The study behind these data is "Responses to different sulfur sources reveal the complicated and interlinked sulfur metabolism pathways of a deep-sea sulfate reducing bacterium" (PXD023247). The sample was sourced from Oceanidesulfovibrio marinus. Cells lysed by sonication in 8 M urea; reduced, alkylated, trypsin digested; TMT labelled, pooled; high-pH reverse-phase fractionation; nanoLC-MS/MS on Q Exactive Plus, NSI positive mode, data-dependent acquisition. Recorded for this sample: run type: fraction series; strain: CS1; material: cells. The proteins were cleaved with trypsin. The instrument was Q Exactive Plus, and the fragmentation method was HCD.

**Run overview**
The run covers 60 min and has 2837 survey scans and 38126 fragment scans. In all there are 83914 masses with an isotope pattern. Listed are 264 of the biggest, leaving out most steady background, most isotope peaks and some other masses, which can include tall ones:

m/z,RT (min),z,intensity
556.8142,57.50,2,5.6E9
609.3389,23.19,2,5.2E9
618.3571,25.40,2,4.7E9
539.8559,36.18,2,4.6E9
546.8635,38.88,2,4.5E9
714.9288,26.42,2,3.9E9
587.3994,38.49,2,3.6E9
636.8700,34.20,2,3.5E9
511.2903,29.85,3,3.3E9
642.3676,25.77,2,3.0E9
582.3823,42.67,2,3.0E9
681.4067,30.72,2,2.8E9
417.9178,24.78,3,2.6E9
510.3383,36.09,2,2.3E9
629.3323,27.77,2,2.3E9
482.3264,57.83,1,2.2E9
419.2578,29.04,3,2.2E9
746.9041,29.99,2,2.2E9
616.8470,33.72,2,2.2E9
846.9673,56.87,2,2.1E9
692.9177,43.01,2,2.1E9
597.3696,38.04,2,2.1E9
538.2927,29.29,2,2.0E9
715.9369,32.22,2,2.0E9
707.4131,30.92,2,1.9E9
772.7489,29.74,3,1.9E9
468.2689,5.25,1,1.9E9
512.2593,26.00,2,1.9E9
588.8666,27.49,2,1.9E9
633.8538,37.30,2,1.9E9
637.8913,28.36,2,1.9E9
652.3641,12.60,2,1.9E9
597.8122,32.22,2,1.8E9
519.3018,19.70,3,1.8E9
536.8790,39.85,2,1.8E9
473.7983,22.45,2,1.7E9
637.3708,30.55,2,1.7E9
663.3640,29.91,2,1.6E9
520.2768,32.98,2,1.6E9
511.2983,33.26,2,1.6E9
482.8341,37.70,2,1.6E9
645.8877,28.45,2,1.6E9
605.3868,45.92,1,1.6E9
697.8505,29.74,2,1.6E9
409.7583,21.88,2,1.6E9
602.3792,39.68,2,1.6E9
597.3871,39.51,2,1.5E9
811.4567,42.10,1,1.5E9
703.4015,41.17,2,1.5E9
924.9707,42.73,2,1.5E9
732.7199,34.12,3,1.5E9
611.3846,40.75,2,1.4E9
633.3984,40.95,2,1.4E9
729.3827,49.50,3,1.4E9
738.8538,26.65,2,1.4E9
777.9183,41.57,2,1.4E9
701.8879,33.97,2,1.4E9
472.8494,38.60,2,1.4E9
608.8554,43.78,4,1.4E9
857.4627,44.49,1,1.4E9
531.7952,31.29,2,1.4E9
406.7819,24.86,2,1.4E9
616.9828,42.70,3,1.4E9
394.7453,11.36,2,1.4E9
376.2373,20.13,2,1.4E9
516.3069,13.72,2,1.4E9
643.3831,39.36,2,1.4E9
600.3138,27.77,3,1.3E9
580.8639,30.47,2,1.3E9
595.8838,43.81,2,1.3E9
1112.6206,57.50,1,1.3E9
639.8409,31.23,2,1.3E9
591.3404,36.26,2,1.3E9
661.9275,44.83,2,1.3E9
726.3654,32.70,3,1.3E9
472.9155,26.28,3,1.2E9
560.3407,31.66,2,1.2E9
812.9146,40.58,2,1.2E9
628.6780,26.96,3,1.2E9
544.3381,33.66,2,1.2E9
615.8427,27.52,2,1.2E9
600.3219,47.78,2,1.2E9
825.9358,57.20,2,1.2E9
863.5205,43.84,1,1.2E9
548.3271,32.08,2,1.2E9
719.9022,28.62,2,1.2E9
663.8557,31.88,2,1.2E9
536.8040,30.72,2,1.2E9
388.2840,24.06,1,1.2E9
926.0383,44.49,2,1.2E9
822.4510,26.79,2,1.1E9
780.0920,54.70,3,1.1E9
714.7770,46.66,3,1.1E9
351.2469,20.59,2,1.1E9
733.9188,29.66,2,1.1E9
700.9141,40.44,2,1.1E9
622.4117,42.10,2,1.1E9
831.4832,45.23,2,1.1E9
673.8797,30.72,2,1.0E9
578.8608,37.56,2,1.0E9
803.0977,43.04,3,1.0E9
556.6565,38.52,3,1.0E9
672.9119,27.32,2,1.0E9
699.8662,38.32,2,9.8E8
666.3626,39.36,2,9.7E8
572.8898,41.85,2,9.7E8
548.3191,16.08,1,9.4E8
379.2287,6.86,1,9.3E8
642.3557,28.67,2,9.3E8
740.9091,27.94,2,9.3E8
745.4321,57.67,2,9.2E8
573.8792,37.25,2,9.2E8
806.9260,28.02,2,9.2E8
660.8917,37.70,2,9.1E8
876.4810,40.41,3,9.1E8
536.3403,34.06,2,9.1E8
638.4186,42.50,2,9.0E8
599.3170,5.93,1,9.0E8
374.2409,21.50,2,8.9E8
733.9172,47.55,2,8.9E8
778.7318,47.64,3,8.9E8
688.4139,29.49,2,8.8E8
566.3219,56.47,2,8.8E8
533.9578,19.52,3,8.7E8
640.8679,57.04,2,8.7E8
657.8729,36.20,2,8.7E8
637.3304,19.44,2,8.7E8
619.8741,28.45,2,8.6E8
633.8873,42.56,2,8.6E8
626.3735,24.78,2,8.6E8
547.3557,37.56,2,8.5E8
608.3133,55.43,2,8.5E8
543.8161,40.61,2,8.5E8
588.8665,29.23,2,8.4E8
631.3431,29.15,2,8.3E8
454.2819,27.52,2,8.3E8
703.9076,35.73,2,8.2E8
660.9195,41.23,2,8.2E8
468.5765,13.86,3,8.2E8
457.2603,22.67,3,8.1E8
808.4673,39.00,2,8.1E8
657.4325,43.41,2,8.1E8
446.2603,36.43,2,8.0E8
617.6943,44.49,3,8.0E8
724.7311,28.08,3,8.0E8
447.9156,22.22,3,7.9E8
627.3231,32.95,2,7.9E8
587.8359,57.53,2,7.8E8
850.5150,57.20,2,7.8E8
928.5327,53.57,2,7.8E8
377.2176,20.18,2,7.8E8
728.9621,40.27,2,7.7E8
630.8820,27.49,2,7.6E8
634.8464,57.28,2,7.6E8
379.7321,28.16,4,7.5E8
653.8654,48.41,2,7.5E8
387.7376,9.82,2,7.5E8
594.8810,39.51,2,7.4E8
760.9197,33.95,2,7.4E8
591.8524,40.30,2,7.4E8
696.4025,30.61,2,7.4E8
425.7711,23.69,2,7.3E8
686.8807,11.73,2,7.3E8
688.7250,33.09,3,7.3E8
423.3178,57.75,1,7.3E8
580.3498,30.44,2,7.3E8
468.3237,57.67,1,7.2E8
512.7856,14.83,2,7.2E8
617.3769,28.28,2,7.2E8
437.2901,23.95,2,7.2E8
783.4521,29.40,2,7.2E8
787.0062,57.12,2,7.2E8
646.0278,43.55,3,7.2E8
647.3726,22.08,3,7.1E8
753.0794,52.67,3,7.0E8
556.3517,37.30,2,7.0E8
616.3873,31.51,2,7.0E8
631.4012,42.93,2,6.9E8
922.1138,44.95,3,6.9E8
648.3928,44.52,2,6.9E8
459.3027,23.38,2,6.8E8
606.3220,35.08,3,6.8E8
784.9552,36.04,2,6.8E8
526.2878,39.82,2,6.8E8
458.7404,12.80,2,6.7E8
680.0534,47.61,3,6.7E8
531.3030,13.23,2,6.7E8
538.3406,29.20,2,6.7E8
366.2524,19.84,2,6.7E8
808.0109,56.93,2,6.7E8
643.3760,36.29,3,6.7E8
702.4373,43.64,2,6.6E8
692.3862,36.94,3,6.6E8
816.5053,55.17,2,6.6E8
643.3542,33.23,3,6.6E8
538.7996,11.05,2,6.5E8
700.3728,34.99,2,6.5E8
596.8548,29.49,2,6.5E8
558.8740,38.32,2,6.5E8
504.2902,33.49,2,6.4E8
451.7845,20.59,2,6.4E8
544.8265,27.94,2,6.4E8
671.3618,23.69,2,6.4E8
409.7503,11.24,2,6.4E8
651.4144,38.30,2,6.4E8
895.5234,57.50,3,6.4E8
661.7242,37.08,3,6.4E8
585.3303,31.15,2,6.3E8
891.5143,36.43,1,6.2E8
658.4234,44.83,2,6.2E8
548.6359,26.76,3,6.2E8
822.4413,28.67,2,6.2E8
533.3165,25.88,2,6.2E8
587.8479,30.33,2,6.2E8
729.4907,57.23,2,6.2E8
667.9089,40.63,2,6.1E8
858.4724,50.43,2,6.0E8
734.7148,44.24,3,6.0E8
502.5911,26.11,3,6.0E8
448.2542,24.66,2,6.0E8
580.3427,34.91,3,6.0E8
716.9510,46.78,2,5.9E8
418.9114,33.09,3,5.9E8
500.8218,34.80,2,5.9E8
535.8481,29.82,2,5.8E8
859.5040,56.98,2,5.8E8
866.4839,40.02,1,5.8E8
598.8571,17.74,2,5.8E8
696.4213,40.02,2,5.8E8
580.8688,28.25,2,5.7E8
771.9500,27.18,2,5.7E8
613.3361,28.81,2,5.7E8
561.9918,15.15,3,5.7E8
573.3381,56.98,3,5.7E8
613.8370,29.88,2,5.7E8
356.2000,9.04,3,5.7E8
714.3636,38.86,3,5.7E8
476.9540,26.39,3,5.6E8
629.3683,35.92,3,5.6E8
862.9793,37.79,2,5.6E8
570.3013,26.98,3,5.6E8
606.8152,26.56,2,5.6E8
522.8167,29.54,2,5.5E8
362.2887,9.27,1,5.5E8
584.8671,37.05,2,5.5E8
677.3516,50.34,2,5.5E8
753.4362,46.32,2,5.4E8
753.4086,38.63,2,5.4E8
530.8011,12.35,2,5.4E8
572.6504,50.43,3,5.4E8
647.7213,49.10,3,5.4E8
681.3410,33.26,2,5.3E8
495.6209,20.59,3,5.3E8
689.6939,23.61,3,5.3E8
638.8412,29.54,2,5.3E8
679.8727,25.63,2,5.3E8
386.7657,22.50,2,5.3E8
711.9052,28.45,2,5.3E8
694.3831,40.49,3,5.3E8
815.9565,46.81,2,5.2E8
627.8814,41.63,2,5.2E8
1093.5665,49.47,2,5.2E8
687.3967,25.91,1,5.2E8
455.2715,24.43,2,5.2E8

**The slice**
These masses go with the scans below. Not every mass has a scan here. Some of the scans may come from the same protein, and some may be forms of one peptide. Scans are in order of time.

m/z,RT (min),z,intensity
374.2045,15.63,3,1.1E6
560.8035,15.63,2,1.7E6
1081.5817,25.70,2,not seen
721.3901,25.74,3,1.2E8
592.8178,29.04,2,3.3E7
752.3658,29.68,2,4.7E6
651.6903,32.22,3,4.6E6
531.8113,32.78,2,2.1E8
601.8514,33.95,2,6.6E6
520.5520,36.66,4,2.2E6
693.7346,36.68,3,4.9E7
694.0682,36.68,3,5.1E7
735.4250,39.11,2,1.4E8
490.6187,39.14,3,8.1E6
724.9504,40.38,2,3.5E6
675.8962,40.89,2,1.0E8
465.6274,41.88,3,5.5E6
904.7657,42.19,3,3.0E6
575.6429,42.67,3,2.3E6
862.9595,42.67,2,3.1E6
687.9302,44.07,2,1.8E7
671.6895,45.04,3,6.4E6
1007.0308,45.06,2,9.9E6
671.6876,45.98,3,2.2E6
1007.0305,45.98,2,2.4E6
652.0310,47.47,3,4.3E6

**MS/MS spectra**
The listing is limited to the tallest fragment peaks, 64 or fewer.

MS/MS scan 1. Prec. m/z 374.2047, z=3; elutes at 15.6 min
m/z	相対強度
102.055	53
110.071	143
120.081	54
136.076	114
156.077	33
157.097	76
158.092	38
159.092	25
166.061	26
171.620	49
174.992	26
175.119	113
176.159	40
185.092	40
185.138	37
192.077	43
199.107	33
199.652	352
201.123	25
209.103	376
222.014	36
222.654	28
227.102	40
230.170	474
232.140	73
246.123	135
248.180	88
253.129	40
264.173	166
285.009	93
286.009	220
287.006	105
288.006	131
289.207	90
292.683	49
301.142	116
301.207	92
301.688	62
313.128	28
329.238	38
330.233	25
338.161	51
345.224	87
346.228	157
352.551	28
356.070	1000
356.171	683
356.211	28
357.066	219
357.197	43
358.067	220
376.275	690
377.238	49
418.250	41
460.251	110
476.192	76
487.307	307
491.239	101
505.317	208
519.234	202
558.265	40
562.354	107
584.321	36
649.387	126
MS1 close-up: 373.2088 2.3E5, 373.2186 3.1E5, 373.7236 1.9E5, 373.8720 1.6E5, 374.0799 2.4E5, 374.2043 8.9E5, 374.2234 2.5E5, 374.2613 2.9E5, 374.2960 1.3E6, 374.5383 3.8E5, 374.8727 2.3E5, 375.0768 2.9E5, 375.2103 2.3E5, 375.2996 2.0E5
Candidate: AHFYPEK[+229.1629]
Conf.: 98%
Other candidates: nothing close
Peak assignments:
y1 376.275
b3 356.171
tag ion 230.170
b2 209.103
y2-H2O 487.307
y2 505.317
b4 519.234
imm. H 110.071
imm. Y 136.076
a4 491.239
y3++ 301.688
imm. F 120.081
imm. E 102.055
b3-H2O 338.161
y3-H2O++ 292.683

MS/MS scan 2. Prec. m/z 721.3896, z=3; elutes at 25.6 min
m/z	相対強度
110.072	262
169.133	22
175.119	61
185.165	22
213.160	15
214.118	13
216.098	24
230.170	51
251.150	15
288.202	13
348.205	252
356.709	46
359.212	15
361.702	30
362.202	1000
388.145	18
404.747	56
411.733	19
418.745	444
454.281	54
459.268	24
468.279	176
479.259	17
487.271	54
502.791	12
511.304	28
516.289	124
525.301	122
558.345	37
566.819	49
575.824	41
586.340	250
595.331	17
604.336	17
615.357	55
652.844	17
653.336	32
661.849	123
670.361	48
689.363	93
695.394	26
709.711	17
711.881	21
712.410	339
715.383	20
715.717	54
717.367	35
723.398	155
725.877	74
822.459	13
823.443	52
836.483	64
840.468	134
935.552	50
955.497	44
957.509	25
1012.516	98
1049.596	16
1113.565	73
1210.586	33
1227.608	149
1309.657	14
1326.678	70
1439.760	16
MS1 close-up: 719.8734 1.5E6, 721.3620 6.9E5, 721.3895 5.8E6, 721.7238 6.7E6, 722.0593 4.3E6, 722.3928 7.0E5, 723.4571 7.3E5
Candidate: [+229.1629]-EQVHLVNTGDQPVGGNLR
Conf.: 99%
Other candidates: nothing close
Peak assignments:
b4++ 362.202
b5++ 418.745
y7 712.410
imm. H 110.072
b3 586.340
b6++ 468.279
b4 723.398
y12 1227.608
y8 840.468
y5 516.289
b10++ 661.849
b7++ 525.301
y10 1012.516
b11++ 725.877
y11 1113.565
y13 1326.678
b5 836.483
y1 175.119
y6 615.357
prec-NH3+++ 715.717
b2 487.271
y8-NH3 823.443
tag ion 230.170
b6 935.552
b8-H2O++ 566.819
y7++ 356.709
y9 955.497
b8++ 575.824
a3 558.345
b11-NH3++ 717.367
y12-NH3 1210.586
b10-NH3++ 653.336
y4 459.268
int(NT) 216.098
int(LV-CO) 185.165
prec-H2O+++ 715.383
int(NTGD) 388.145
b9++ 604.336
b9-H2O++ 595.331
b10-H2O++ 652.844
y14 1439.760
b7 1049.596
b1 359.212
int(LV) 213.160
int(HL) 251.150
y13-NH3 1309.657
y2 288.202
int(VN) 214.118

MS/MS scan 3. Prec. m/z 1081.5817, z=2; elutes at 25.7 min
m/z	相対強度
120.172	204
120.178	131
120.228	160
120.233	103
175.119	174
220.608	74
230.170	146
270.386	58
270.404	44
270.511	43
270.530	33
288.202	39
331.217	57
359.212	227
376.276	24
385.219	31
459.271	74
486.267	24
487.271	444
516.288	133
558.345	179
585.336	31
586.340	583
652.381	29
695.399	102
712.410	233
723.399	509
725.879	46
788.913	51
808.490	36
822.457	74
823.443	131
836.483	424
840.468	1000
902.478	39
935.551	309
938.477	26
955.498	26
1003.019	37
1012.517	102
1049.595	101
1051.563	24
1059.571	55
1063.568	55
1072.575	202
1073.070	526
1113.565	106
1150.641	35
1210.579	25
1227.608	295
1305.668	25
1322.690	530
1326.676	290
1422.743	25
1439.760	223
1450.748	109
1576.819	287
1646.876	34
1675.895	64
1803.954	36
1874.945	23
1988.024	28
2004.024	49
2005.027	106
Same neutral mass as scan 2, at another charge and at about the same time. Shared peaks include that scan's y7, y8, y9, y10, y11, y12, y13 and y14.
Candidate: [+229.1629]-EQVHLVNTGDQPVGGNLR
Conf.: 99%
Other candidates: nothing close
Peak assignments:
y8 840.468
b3 586.340
b10 1322.690
prec-NH3++ 1073.070
b4 723.399
b2 487.271
b5 836.483
b6 935.551
y12 1227.608
y13 1326.676
y15 1576.819
y7 712.410
b1 359.212
y14 1439.760
prec-H2O++ 1072.575
a3 558.345
y1 175.119
tag ion 230.170
y5 516.288
y8-NH3 823.443
b11 1450.748
y11 1113.565
y10 1012.517
a4 695.399
b7 1049.595
y4 459.271
y16 1675.895
a1 331.217
y15++ 788.913
b11++ 725.879
y2 288.202
y17++ 902.478
y17 1803.954
a5 808.490
b8 1150.641
b13 1646.876
y3-NH3 385.219
b17 1988.024
y9-NH3 938.477
y9 955.498
b10-NH3 1305.668
y14-NH3 1422.743
y12-NH3 1210.579
b16 1874.945

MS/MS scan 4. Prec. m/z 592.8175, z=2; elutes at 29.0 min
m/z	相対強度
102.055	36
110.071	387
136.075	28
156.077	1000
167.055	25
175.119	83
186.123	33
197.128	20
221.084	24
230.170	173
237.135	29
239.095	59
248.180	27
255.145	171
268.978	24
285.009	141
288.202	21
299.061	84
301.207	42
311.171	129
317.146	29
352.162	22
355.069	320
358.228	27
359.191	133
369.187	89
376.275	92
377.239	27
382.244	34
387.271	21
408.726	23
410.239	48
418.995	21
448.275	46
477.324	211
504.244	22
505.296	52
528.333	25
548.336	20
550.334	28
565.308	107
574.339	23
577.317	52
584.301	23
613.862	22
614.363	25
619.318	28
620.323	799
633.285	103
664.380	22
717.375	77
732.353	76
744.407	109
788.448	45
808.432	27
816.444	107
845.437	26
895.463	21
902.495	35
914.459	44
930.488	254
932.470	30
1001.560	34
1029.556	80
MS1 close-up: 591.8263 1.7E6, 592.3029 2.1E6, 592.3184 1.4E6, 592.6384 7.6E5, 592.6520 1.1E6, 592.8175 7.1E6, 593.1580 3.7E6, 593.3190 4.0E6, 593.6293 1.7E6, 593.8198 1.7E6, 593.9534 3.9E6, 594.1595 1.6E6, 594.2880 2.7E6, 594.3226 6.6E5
Candidate: [+229.1629]-AGFDPVNVH
Conf.: 99%
Other candidates: nothing close
Peak assignments:
y1 156.077
b4 620.323
imm. H 110.071
b7 930.488
tag ion 230.170
y2 255.145
int(PVN) 311.171
y5 565.308
b6 816.444
y3 369.187
b8 1029.556
b5 717.375
b3 505.296
int(PVNV) 410.239
a6 788.448
b1 301.207
a7 902.495
a8 1001.560
y2-H2O 237.135
b2 358.228
prec-NH3++ 584.301
y3-NH3 352.162
int(PV) 197.128

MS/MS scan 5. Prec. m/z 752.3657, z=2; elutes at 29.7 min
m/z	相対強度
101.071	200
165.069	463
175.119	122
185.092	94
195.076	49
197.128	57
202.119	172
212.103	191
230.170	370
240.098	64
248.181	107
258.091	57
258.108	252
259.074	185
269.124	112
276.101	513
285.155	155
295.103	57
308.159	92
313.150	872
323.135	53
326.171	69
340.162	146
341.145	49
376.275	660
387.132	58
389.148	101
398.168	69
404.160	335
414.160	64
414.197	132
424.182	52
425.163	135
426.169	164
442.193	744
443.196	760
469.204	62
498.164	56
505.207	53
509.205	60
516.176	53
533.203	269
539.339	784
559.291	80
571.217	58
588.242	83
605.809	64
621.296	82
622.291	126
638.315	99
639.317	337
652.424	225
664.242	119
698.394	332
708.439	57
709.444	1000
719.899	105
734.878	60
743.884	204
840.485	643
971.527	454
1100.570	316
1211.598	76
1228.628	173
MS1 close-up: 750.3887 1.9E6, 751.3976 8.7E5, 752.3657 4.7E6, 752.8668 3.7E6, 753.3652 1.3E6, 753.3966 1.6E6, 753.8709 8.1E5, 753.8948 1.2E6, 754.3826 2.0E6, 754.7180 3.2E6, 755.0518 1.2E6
Candidate: M[+15.9949]QQEMMGLYK[+229.1629]
Conf.: 99%
Other candidates: nothing close
Peak assignments:
y4 709.444
y2 539.339
y1 376.275
y5 840.485
b2 276.101
y6 971.527
tag ion 230.170
b3 404.160
y7 1100.570
b4 533.203
int(QE) 258.108
y3 652.424
imm. Q 101.071
b2-CH4SO 212.103
b2-NH3 259.074
y8 1228.628
b3-CH4SO 340.162
b5 664.242
int(QEM) 389.148
y8-NH3 1211.598
y8-H2O++ 605.809
int(QE-H2O) 240.098
b4-CH4SO 469.204
b3-NH3 387.132
b2-H2O 258.091
a4 505.207
b4-NH3 516.176

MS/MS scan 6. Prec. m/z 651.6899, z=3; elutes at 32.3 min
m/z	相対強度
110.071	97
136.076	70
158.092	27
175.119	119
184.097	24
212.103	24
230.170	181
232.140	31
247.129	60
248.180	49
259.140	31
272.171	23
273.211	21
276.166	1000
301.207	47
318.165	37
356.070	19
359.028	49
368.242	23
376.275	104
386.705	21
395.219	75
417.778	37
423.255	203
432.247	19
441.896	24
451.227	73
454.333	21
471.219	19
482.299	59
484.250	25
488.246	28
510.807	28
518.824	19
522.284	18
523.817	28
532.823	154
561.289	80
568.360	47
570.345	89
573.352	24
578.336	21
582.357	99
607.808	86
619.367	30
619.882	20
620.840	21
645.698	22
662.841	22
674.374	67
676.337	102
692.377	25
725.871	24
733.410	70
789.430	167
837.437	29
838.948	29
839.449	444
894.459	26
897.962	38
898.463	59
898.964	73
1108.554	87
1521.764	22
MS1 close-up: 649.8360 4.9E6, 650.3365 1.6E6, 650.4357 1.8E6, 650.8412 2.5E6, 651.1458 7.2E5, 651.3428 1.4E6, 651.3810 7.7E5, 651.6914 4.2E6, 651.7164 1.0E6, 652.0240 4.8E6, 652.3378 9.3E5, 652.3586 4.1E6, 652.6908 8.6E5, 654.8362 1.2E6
Candidate: [+229.1629]-AMELYGVDK[+229.1629]PDTR
Conf.: 99%
Other candidates: nothing close
Peak assignments:
y2 276.166
b11++ 839.449
y5++ 423.255
tag ion 230.170
y1 175.119
int(DK[+229.1629]P) 570.345
b8 1108.554
b3 561.289
b9++ 733.410
imm. Y 136.076
b4 674.374
b1 301.207
y2-NH3 259.140
b5 837.437
y4 488.246
y1-NH3 158.092
b6 894.459
a1 273.211
b2 432.247
y4-NH3 471.219

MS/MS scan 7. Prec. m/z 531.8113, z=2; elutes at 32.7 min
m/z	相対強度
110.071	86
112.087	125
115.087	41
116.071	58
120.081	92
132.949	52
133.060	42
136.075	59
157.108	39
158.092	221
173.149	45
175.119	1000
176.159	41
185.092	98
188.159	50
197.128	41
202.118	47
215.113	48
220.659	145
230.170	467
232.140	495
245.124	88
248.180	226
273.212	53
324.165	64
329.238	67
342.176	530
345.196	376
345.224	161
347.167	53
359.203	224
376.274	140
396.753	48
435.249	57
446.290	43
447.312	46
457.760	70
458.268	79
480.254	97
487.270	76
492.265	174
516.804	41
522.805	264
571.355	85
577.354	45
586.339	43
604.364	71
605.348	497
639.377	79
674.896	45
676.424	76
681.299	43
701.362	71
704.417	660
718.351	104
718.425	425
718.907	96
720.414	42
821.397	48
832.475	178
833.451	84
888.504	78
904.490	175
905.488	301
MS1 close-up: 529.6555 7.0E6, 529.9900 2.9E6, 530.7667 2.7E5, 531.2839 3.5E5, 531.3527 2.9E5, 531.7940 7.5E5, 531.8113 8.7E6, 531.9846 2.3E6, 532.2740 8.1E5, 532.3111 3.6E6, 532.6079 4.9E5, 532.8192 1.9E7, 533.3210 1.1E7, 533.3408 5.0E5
Candidate: [+229.1629]-DFLVPSR
Conf.: 98%
Other candidates: nothing close
Peak assignments:
y1 175.119
b4 704.417
y3-NH3 342.176
b3 605.348
tag ion 230.170
y6 718.425
b1 345.196
prec-H2O++ 522.805
y3 359.203
y1-NH3 158.092
b2 492.265
imm. R-NH3 112.087
int(PS) 185.092
imm. F 120.081
y2-NH3 245.124
y5 571.355
y4 458.268
b6 888.504
a4 676.424
a3 577.354
int(VP) 197.128
y1-H2O 157.108

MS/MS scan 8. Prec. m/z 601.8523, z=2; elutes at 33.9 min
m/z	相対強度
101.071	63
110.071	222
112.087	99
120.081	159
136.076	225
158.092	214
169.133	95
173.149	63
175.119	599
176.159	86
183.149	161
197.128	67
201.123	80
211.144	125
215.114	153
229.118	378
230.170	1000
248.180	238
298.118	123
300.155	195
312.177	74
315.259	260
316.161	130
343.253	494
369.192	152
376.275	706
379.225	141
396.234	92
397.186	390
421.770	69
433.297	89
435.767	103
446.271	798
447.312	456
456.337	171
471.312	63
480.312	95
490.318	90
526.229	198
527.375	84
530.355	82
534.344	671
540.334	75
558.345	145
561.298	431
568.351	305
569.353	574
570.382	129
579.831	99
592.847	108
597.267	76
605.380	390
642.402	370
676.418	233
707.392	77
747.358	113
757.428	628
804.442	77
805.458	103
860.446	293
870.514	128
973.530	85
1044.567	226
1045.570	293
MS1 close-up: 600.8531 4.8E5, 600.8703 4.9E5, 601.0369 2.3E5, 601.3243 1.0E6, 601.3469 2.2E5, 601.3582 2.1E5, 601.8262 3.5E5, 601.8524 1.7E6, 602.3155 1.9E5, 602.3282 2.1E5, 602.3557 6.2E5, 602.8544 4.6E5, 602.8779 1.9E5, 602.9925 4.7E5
Candidate: [+229.1629]-IIADN[+0.9840]LTGR
Conf.: 99%
Other candidates: nothing close
Peak assignments:
tag ion 230.170
y4 446.271
b5 757.428
y1 175.119
b1 343.253
y5 561.298
b4 642.402
y8 860.446
a1 315.259
y1-NH3 158.092
int(IAD) 300.155
b2 456.337
y2-NH3 215.114
y3-NH3 316.161
b6 870.514
y7 747.358
prec-H2O++ 592.847
imm. R-NH3 112.087
b3 527.375

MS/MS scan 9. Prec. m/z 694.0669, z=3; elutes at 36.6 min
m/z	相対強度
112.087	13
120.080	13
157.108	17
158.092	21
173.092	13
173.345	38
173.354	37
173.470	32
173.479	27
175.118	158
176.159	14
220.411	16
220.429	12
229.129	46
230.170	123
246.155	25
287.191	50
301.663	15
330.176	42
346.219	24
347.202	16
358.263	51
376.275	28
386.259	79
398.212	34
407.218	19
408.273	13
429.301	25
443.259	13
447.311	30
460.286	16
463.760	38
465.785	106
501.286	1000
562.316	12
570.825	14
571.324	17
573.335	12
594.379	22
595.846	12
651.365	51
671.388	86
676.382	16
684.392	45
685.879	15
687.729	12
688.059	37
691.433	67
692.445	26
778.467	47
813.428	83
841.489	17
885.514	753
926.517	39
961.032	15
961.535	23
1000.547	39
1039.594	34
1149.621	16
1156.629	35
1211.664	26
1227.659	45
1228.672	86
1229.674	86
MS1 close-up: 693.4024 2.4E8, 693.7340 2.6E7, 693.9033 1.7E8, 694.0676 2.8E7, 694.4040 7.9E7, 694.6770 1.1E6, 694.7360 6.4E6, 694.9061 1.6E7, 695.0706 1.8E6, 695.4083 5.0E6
Candidate: [+229.1629]-VK[+229.1629]EDGWQSPFAK[+229.1629] picked at isotope +1
Conf.: 90%
Other candidates: nothing close
Peak assignments:
tag ion 230.170
b4++ 465.785
y4 691.433
b7++ 651.365
y1-H2O 358.263
y5 778.467
prec-NH3+++ 688.059
b6-NH3 1156.629
y2 447.311
y1 376.275
y2-H2O 429.301
y4++ 346.219
y3 594.379
y8 1149.621
b8-H2O++ 685.879
imm. F 120.080
b3++ 408.273
prec-H2O+++ 687.729

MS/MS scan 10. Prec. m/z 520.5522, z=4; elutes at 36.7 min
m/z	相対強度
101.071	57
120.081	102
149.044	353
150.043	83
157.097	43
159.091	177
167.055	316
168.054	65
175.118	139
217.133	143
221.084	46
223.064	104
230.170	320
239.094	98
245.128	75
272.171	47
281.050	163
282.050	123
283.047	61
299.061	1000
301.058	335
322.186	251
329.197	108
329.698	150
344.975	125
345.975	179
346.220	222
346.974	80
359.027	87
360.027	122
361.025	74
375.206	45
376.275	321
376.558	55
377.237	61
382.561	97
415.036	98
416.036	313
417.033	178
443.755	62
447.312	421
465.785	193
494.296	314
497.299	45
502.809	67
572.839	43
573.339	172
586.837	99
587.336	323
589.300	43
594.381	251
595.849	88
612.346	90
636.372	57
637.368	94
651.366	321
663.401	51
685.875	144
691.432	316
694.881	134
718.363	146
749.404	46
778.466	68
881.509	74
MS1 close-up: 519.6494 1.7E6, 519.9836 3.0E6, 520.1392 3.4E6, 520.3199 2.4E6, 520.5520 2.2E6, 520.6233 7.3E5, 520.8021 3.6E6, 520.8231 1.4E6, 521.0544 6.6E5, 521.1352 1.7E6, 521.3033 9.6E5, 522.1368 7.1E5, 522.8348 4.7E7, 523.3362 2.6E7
Candidate: [+229.1629]-VK[+229.1629]EDGWQSPFAK[+229.1629]
Conf.: 99%
Other candidates: nothing close
Peak assignments:
y2 447.312
b6++ 587.336
y1 376.275
b7++ 651.366
tag ion 230.170
y4 691.432
b5++ 494.296
y3 594.381
y4++ 346.220
b4++ 465.785
imm. W 159.091
b8-H2O++ 685.875
b8++ 694.881
imm. F 120.081
y5 778.466
imm. Q 101.071

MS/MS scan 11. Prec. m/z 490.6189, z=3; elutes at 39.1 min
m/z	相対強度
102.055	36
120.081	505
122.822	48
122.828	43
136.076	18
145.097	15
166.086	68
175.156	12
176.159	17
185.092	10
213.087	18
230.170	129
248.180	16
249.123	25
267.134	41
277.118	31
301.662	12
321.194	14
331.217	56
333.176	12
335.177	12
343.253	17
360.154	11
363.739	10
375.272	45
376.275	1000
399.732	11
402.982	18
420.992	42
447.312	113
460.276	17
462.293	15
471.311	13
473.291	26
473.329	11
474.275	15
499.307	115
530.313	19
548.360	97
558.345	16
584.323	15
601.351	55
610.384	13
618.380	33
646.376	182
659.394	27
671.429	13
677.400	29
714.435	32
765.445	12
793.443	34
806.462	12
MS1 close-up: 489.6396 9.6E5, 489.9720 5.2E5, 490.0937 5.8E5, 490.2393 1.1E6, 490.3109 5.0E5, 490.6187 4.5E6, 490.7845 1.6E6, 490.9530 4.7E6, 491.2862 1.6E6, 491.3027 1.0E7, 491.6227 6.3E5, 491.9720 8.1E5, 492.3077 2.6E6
Candidate: [+229.1629]-TPAFFETAK[+229.1629]
Conf.: 99%
Other candidates: nothing close
Peak assignments:
y1 376.275
imm. F 120.081
b4 646.376
tag ion 230.170
b3 499.307
y2 447.312
y3 548.360
b1 331.217
imm. E 102.055
b5 793.443
a4 618.380
int(FE) 277.118
y4 677.400
y4-H2O 659.394
int(FE-CO) 249.123
a3 471.311
a5 765.445
y5-H2O 806.462

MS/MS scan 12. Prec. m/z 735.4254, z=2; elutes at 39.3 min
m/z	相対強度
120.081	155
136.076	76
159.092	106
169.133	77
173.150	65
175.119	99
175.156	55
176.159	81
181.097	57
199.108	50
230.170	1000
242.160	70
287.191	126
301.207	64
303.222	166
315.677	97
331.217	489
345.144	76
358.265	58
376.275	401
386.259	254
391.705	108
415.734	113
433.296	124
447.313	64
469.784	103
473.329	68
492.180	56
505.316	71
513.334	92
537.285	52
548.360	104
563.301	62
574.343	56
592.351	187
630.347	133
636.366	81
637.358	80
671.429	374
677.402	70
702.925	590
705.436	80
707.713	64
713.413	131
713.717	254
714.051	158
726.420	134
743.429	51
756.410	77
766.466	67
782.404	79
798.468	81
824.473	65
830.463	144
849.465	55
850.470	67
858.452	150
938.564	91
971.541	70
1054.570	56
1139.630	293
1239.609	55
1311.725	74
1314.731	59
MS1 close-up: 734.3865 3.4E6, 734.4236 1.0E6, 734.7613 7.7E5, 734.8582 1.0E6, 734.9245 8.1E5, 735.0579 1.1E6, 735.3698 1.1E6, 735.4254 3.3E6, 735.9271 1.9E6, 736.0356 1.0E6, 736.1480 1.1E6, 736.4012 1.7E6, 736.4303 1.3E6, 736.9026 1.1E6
The same neutral mass as scan 11, at another charge and at about the same time. The peaks in common include that scan's b1, y1, y2, y3 and y4.
Candidate: [+229.1629]-TPAFFETAK[+229.1629]
Conf.: 99%
Other candidates: nothing close
Peak assignments:
tag ion 230.170
b1 331.217
y1 376.275
y8 1139.630
a1 303.222
imm. F 120.081
prec-H2O++ 726.420
y3 548.360
y6 971.541
y4 677.402
y5 824.473
y2 447.313
y1-H2O 358.265

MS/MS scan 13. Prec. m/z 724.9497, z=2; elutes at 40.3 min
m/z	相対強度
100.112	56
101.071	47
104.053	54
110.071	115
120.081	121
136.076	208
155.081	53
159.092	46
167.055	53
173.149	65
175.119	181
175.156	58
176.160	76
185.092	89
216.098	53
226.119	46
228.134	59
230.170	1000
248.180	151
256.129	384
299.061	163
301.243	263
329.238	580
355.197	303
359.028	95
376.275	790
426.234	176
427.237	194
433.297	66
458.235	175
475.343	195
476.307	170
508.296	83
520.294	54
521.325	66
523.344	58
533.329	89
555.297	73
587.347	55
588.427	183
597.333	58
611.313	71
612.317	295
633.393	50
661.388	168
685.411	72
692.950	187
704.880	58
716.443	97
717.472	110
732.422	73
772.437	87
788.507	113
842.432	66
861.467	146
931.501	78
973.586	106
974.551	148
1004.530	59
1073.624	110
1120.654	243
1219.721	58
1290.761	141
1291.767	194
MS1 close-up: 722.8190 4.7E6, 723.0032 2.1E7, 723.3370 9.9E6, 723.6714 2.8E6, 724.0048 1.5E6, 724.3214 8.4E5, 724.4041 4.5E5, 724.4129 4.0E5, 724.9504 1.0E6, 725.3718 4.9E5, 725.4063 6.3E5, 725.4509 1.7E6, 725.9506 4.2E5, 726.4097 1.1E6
Candidate: [+229.1629]-VFGQAELVK[+229.1629]
Conf.: 99%
Other candidates: nothing close
Peak assignments:
tag ion 230.170
y1 376.275
b1 329.238
a1 301.243
y8 1120.654
y2 475.343
y3 588.427
b2 476.307
b4 661.388
b7 974.551
b6 861.467
imm. F 120.081
y5 788.507
y4 717.472
b8 1073.624
y7 973.586
b3 533.329
b5 732.422
a4 633.393
imm. Q 101.071
Probably mixed in: [+229.1629]-NVLESM[+15.9949]QDGLGIVDPEGR, charge 3, m/z 725.37; its peaks: y1 175.119, y4 458.235, b4 685.411, b5 772.437, y8 842.432

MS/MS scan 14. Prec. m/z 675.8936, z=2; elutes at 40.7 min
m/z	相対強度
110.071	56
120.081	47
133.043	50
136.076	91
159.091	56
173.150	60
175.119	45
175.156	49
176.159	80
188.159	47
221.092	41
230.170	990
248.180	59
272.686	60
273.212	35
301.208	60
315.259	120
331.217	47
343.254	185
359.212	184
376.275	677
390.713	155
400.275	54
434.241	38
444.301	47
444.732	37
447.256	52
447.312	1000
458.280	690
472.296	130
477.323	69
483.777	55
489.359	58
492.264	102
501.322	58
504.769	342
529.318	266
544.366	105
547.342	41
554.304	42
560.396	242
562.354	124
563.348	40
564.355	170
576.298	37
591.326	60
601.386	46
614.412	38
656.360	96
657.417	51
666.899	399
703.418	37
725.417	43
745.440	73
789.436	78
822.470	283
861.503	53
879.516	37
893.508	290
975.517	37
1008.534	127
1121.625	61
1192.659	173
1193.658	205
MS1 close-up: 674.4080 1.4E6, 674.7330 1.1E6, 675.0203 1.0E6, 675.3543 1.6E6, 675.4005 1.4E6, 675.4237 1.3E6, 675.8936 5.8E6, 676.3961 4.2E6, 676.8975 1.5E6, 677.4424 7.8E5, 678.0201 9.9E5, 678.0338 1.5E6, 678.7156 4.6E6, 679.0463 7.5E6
Candidate: [+229.1629]-LDAPYWK[+229.1629]
Conf.: 99%
Other candidates: nothing close
Peak assignments:
tag ion 230.170
b2 458.280
y1 376.275
y6++ 504.769
y5 893.508
y4 822.470
b3 529.318
b1 343.254
y6 1008.534
y2 562.354
a1 315.259
imm. Y 136.076
b5 789.436
a3 501.322
imm. W 159.091
y5++ 447.256
y3 725.417
b6 975.517

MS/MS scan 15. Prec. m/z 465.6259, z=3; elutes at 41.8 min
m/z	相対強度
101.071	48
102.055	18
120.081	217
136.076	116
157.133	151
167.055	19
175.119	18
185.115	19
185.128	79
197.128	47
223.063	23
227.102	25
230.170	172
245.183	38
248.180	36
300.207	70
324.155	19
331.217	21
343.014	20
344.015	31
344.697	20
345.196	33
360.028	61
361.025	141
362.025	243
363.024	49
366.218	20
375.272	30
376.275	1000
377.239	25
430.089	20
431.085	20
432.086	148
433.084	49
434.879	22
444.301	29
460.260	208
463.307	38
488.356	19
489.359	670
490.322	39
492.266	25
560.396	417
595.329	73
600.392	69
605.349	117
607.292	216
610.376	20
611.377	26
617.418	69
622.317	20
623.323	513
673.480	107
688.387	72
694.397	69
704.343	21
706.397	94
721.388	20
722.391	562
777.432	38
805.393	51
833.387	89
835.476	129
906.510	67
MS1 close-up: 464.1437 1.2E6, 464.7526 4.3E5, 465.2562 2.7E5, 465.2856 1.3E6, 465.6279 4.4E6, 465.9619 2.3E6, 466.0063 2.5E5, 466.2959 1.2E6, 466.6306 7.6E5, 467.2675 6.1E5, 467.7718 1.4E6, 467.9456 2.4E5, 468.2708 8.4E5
Candidate: [+229.1629]-TEYVLAIK[+229.1629]
Conf.: 99%
Other candidates: nothing close
Peak assignments:
y1 376.275
y2 489.359
b4 722.391
b3 623.323
y3 560.396
b2 460.260
tag ion 230.170
int(LA-CO) 157.133
b5 835.476
imm. Y 136.076
y4 673.480
int(LA) 185.128
a3 595.329
a4 694.397
b6 906.510
y2++ 245.183
b1 331.217
imm. E 102.055

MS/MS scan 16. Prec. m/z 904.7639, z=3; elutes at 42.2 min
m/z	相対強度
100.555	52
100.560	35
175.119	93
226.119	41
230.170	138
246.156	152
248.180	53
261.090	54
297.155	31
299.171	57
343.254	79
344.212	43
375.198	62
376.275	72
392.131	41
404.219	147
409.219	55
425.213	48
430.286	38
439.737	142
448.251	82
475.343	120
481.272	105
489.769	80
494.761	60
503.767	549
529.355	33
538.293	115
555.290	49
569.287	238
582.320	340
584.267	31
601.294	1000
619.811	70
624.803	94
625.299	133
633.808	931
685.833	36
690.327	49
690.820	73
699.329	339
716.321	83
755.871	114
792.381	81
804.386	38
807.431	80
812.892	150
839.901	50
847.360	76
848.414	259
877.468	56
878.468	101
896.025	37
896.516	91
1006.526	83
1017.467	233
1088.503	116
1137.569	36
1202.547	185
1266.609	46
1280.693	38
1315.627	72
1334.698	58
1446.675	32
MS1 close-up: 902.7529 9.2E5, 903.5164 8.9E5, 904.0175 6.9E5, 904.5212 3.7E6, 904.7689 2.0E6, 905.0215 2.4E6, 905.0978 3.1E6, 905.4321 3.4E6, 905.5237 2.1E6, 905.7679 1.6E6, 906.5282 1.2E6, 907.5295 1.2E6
Candidate: [+229.1629]-NHTPQAQMEMLNALGMDPEEAR
Conf.: 99%
Other candidates: nothing close
Peak assignments:
y5 601.294
b9++ 633.808
b7++ 503.767
b3 582.320
b10++ 699.329
b13++ 848.414
b8++ 569.287
y9 1017.467
y11 1202.547
y2 246.156
b12++ 812.892
b5++ 404.219
b6++ 439.737
tag ion 230.170
b9-NH3++ 625.299
y10 1088.503
b11++ 755.871
b2 481.272
b6 878.468
b9-H2O++ 624.803
y1 175.119
y6 716.321
b7 1006.526
b5 807.431
y7 847.360
b10-NH3++ 690.820
y12 1315.627
y3 375.198
b7-H2O++ 494.761
int(LNA) 299.171
int(ME) 261.090
b13-NH3++ 839.901
b10-H2O++ 690.327
int(PQAQ) 425.213
b9 1266.609
b1 344.212
int(MEM) 392.131
int(PQ) 226.119
b12-NH3++ 804.386
b8 1137.569
y13 1446.675
y5-NH3 584.267
int(PQA) 297.155

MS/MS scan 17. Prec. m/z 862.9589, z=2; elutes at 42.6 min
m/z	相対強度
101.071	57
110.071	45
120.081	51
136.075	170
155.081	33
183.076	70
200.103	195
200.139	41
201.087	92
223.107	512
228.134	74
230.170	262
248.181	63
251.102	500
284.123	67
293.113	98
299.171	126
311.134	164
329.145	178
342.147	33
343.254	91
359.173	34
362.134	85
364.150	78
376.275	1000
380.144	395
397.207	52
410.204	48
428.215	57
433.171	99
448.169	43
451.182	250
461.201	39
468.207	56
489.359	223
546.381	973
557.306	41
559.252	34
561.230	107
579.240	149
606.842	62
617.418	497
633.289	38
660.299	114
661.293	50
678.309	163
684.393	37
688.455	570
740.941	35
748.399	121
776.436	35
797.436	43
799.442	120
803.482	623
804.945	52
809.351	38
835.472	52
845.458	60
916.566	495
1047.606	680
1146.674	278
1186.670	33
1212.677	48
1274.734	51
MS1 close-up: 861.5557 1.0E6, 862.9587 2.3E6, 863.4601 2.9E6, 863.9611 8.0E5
Candidate: SYEAQVMLDAAGIK[+229.1629]
Conf.: 99%
Other candidates: nothing close
Peak assignments:
y1 376.275
y3 546.381
y8 1047.606
y6 803.482
y5 688.455
a2 223.107
b2 251.102
y4 617.418
y7 916.566
b3 380.144
y9 1146.674
tag ion 230.170
b4 451.182
y2 489.359
int(AQ) 200.103
int(EAQ) 329.145
imm. Y 136.075
int(EAQ-H2O) 311.134
b6 678.309
b5 579.240
int(AQV) 299.171
b6-H2O 660.299
b5-H2O 561.230
b4-H2O 433.171
int(YE) 293.113
int(EA) 201.087
b3-H2O 362.134
int(YEA) 364.150
int(QV) 228.134
int(EA-H2O) 183.076
imm. Q 101.071
int(EAQV) 428.215
y10 1274.734
int(QV-CO) 200.139
b7 809.351
int(QVM) 359.173

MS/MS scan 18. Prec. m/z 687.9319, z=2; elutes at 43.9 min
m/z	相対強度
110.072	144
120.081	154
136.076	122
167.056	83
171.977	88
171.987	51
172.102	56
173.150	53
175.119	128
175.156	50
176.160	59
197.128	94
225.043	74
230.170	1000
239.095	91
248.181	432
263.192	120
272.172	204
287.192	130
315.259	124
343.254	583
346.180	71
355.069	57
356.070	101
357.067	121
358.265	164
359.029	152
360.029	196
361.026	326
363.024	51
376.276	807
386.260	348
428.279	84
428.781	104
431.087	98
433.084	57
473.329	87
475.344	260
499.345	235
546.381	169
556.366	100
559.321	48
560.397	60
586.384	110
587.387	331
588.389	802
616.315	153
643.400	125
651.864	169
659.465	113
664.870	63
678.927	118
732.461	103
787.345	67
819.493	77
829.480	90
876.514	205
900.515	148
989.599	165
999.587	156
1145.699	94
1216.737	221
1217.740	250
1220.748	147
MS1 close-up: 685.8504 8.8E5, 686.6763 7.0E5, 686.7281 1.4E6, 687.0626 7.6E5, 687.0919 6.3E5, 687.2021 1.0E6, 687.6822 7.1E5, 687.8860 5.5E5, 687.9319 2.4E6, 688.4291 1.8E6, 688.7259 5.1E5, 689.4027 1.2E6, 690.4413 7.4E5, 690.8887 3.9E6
Candidate: [+229.1629]-GVLGSWAVK[+229.1629]
Conf.: 99%
Other candidates: nothing close
Peak assignments:
tag ion 230.170
y1 376.276
b2 386.260
y2 475.344
b3 499.345
y6 876.514
y3 546.381
y7 989.599
a2 358.265
b8 999.587
b7 900.515
b1 287.192
b5 643.400
prec-H2O++ 678.927
y4 732.461
b4 556.366
b6 829.480
y5 819.493

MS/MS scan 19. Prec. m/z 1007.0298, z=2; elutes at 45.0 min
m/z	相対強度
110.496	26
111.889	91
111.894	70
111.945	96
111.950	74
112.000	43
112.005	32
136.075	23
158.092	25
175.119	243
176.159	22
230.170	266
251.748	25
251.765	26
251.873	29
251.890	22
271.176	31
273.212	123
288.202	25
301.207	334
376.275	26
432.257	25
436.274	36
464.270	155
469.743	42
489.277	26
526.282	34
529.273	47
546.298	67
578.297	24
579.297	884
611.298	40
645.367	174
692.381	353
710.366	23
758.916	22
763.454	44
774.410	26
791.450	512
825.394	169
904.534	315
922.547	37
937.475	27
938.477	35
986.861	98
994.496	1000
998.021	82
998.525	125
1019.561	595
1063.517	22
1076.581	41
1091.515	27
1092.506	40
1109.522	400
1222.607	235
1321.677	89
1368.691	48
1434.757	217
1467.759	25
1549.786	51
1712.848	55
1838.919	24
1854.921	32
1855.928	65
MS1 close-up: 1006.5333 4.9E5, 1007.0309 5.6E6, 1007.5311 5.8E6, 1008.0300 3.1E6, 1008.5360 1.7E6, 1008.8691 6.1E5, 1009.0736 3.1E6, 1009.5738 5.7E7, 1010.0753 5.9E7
Candidate: [+229.1629]-AYDLVIN[+0.9840]GYEVGGGSIR
Conf.: 99%
Other candidates: nothing close
Peak assignments:
y10 994.496
b3 579.297
b7 1019.561
b5 791.450
y11 1109.522
b4 692.381
b1 301.207
b6 904.534
tag ion 230.170
y1 175.119
y12 1222.607
y14 1434.757
y7 645.367
b2 464.270
prec-H2O++ M+1 998.525
a1 273.212
y13 1321.677
prec-H2O++ 998.021
y6 546.298
y16 1712.848
y15 1549.786
b10 1368.691
y6-NH3 529.273
a5 763.454
b8 1076.581
a2 436.274
y2-NH3 271.176
y9 937.475
y11-H2O 1091.515
y8 774.410
y5 489.277
y2 288.202
y1-NH3 158.092
b11 1467.759
y4 432.257
imm. Y 136.075

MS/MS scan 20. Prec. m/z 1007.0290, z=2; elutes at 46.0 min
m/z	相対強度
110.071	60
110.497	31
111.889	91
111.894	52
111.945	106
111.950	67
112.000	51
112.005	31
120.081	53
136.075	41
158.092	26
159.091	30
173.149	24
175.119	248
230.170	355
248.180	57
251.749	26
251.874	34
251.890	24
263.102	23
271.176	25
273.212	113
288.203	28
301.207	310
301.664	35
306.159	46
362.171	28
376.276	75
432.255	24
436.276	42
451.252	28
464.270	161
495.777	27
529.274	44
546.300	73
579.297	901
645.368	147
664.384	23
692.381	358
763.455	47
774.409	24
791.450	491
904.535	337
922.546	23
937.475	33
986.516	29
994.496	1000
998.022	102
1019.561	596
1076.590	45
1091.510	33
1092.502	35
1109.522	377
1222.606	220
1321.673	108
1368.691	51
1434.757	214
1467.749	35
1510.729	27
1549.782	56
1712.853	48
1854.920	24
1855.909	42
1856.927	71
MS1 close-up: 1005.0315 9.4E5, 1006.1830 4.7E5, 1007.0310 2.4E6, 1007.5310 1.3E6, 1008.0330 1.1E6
Same precursor as scan 19. The peaks in common include scan 19's y9, y10, y11, y12, y13, y14, y15 and y16.
Candidate: [+229.1629]-AYDLVIN[+0.9840]GYEVGGGSIR
Conf.: 99%
Other candidates: nothing close
Peak assignments:
y10 994.496
b3 579.297
b7 1019.561
b5 791.450
y11 1109.522
b4 692.381
tag ion 230.170
b6 904.535
b1 301.207
y1 175.119
y12 1222.606
y14 1434.757
b2 464.270
y7 645.368
a1 273.212
y13 1321.673
prec-H2O++ 998.022
y6 546.300
y15 1549.782
b10 1368.691
y16 1712.853
a5 763.455
b8 1076.590
y6-NH3 529.274
a2 436.276
imm. Y 136.075
y11-NH3 1092.502
b11 1467.749
y9 937.475
y11-H2O 1091.510
y2 288.203
y1-NH3 158.092
y2-NH3 271.176
y8 774.409
y4 432.255
a4 664.384

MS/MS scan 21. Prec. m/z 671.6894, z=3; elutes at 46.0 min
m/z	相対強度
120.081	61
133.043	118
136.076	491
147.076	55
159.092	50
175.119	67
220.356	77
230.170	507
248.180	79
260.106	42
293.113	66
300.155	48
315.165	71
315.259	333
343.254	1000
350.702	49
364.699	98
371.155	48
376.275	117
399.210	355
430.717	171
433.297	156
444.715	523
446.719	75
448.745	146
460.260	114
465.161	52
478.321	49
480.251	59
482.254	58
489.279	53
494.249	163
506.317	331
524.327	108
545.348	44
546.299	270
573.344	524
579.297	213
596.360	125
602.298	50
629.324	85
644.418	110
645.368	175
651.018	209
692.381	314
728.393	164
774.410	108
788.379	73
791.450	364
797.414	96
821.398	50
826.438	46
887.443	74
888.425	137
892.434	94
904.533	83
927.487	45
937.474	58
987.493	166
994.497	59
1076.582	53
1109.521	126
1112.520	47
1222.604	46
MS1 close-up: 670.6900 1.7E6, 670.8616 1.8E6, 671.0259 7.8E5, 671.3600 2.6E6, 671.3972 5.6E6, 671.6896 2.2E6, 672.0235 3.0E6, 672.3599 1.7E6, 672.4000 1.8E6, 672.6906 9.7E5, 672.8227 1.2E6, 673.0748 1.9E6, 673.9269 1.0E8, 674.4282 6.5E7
Same neutral mass as scan 19, at another charge. Recurring here: that scan's y5, y6, y7, y8, y9, y10, y11 and y12.
Candidate: [+229.1629]-AYDLVIN[+0.9840]GYEVGGGSIR
Conf.: 99%
Other candidates: nothing close
Peak assignments:
tag ion 230.170
imm. Y 136.076
b5 791.450
b4 692.381
y6 546.299
b3 579.297
y7 645.368
y11 1109.521
y8 774.410
b6 904.533
int(GGSI) 315.165
y1 175.119
y10 994.497
y9 937.474
y5 489.279
b8 1076.582
int(N[+0.9840]GYE) 465.161
y12 1222.604

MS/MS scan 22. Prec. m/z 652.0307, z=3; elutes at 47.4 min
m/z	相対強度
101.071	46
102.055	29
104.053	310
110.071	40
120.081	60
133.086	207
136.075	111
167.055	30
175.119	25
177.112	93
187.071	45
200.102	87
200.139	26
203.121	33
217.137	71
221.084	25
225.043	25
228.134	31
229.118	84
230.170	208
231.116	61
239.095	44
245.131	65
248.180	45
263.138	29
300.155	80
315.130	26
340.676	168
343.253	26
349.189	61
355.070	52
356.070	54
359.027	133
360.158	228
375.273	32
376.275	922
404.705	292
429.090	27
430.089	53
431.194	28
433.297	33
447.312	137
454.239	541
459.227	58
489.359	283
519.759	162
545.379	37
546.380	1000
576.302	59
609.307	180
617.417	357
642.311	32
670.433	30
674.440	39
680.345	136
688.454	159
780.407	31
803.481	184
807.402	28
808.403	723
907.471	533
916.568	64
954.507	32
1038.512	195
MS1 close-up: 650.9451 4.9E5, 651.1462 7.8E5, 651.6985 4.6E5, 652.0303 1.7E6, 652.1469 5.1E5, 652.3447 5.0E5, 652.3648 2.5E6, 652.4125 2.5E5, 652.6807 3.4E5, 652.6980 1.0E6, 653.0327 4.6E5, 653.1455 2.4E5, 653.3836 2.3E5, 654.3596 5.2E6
Against scan 17, this peptide measures about 229.17 Da heavier. Recurring here: that scan's y1, y2, y3, y4, y5, y6 and y7. Moved by the same mass: that scan's b3 to 609.307, b4 to 680.345, b5 to 808.403, b6 to 907.471, b7 to 1038.512.
Candidate: [+229.1629]-SYEAQVMLDAAGIK[+229.1629]
Conf.: 99%
Other candidates: nothing close
Peak assignments:
y3 546.380
y1 376.275
b5 808.403
b6 907.471
y4 617.417
imm. M 104.053
y2 489.359
int(MLD) 360.158
tag ion 230.170
b7 1038.512
y6 803.481
b3 609.307
y5 688.454
b4 680.345
imm. Y 136.075
int(AQ) 200.102
int(LD) 229.118
int(LDA) 300.155
int(ML-CO) 217.137
int(ML) 245.131
y7 916.568
int(VM) 231.116
int(VMLD) 459.227
imm. Q 101.071
int(DA) 187.071
int(VM-CO) 203.121
a5 780.407
int(QV) 228.134
imm. E 102.055
int(MLDA) 431.194
int(QV-CO) 200.139
int(DAAG) 315.130

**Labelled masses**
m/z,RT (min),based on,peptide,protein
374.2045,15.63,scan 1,AHFYPEK[+229.1629],Pyridine nucleotide-disulfide oxidoreductase (A0ABX6NGD9)
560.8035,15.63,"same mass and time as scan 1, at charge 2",AHFYPEK[+229.1629],Pyridine nucleotide-disulfide oxidoreductase (A0ABX6NGD9)
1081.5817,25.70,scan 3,[+229.1629]-EQVHLVNTGDQPVGGNLR,yidC
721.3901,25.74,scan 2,[+229.1629]-EQVHLVNTGDQPVGGNLR,yidC
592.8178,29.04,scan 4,[+229.1629]-AGFDPVNVH,Pyridine nucleotide-disulfide oxidoreductase (A0ABX6NGD9)
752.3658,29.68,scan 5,M[+15.9949]QQEMMGLYK[+229.1629],yidC
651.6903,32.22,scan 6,[+229.1629]-AMELYGVDK[+229.1629]PDTR,aspS
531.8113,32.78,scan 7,[+229.1629]-DFLVPSR,aspS
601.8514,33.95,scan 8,[+229.1629]-IIADN[+0.9840]LTGR,Pyridine nucleotide-disulfide oxidoreductase (A0ABX6NGD9)
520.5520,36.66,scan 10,[+229.1629]-VK[+229.1629]EDGWQSPFAK[+229.1629],aspS
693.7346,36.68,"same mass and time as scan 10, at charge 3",[+229.1629]-VK[+229.1629]EDGWQSPFAK[+229.1629],aspS
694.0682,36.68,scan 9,[+229.1629]-VK[+229.1629]EDGWQSPFAK[+229.1629] picked at isotope +1,aspS
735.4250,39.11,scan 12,[+229.1629]-TPAFFETAK[+229.1629],Pyridine nucleotide-disulfide oxidoreductase (A0ABX6NGD9)
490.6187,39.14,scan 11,[+229.1629]-TPAFFETAK[+229.1629],Pyridine nucleotide-disulfide oxidoreductase (A0ABX6NGD9)
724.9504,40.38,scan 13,[+229.1629]-VFGQAELVK[+229.1629],aspS
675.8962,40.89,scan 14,[+229.1629]-LDAPYWK[+229.1629],Pyridine nucleotide-disulfide oxidoreductase (A0ABX6NGD9)
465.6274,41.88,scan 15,[+229.1629]-TEYVLAIK[+229.1629],aspS
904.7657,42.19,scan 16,[+229.1629]-NHTPQAQMEMLNALGMDPEEAR,aspS
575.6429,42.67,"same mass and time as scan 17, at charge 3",SYEAQVMLDAAGIK[+229.1629],Pyridine nucleotide-disulfide oxidoreductase (A0ABX6NGD9)
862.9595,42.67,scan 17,SYEAQVMLDAAGIK[+229.1629],Pyridine nucleotide-disulfide oxidoreductase (A0ABX6NGD9)
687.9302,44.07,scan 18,[+229.1629]-GVLGSWAVK[+229.1629],Pyridine nucleotide-disulfide oxidoreductase (A0ABX6NGD9)
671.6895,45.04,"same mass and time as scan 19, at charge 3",[+229.1629]-AYDLVIN[+0.9840]GYEVGGGSIR,aspS
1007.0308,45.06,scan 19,[+229.1629]-AYDLVIN[+0.9840]GYEVGGGSIR,aspS
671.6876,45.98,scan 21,[+229.1629]-AYDLVIN[+0.9840]GYEVGGGSIR,aspS
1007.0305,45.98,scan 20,[+229.1629]-AYDLVIN[+0.9840]GYEVGGGSIR,aspS
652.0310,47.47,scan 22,[+229.1629]-SYEAQVMLDAAGIK[+229.1629],Pyridine nucleotide-disulfide oxidoreductase (A0ABX6NGD9)

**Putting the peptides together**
- Scans 1, 4, 8, 11, 12, 14, 17, 18 and 22: 7 peptides of Pyridine nucleotide-disulfide oxidoreductase (E8L03_12370, A0ABX6NGD9). These scans cover residues 70-78, 320-328, 334-342, 361-369, 376-382, 502-508 and 538-551 of its 570 residues.
- Scans 2, 3 and 5: 2 peptides of Membrane protein insertase YidC (yidC, A0A6P1ZLU5). These scans cover residues 189-206 and 411-420 of its 549 residues.
- Scans 6, 7, 9, 10, 13, 15, 16, 19, 20 and 21: 7 peptides of Aspartate--tRNA(Asp/Asn) ligase (aspS, A0A6P1ZJT6). These scans cover residues 93-100, 205-211, 306-318, 337-345, 380-391 and 495-533 of its 613 residues.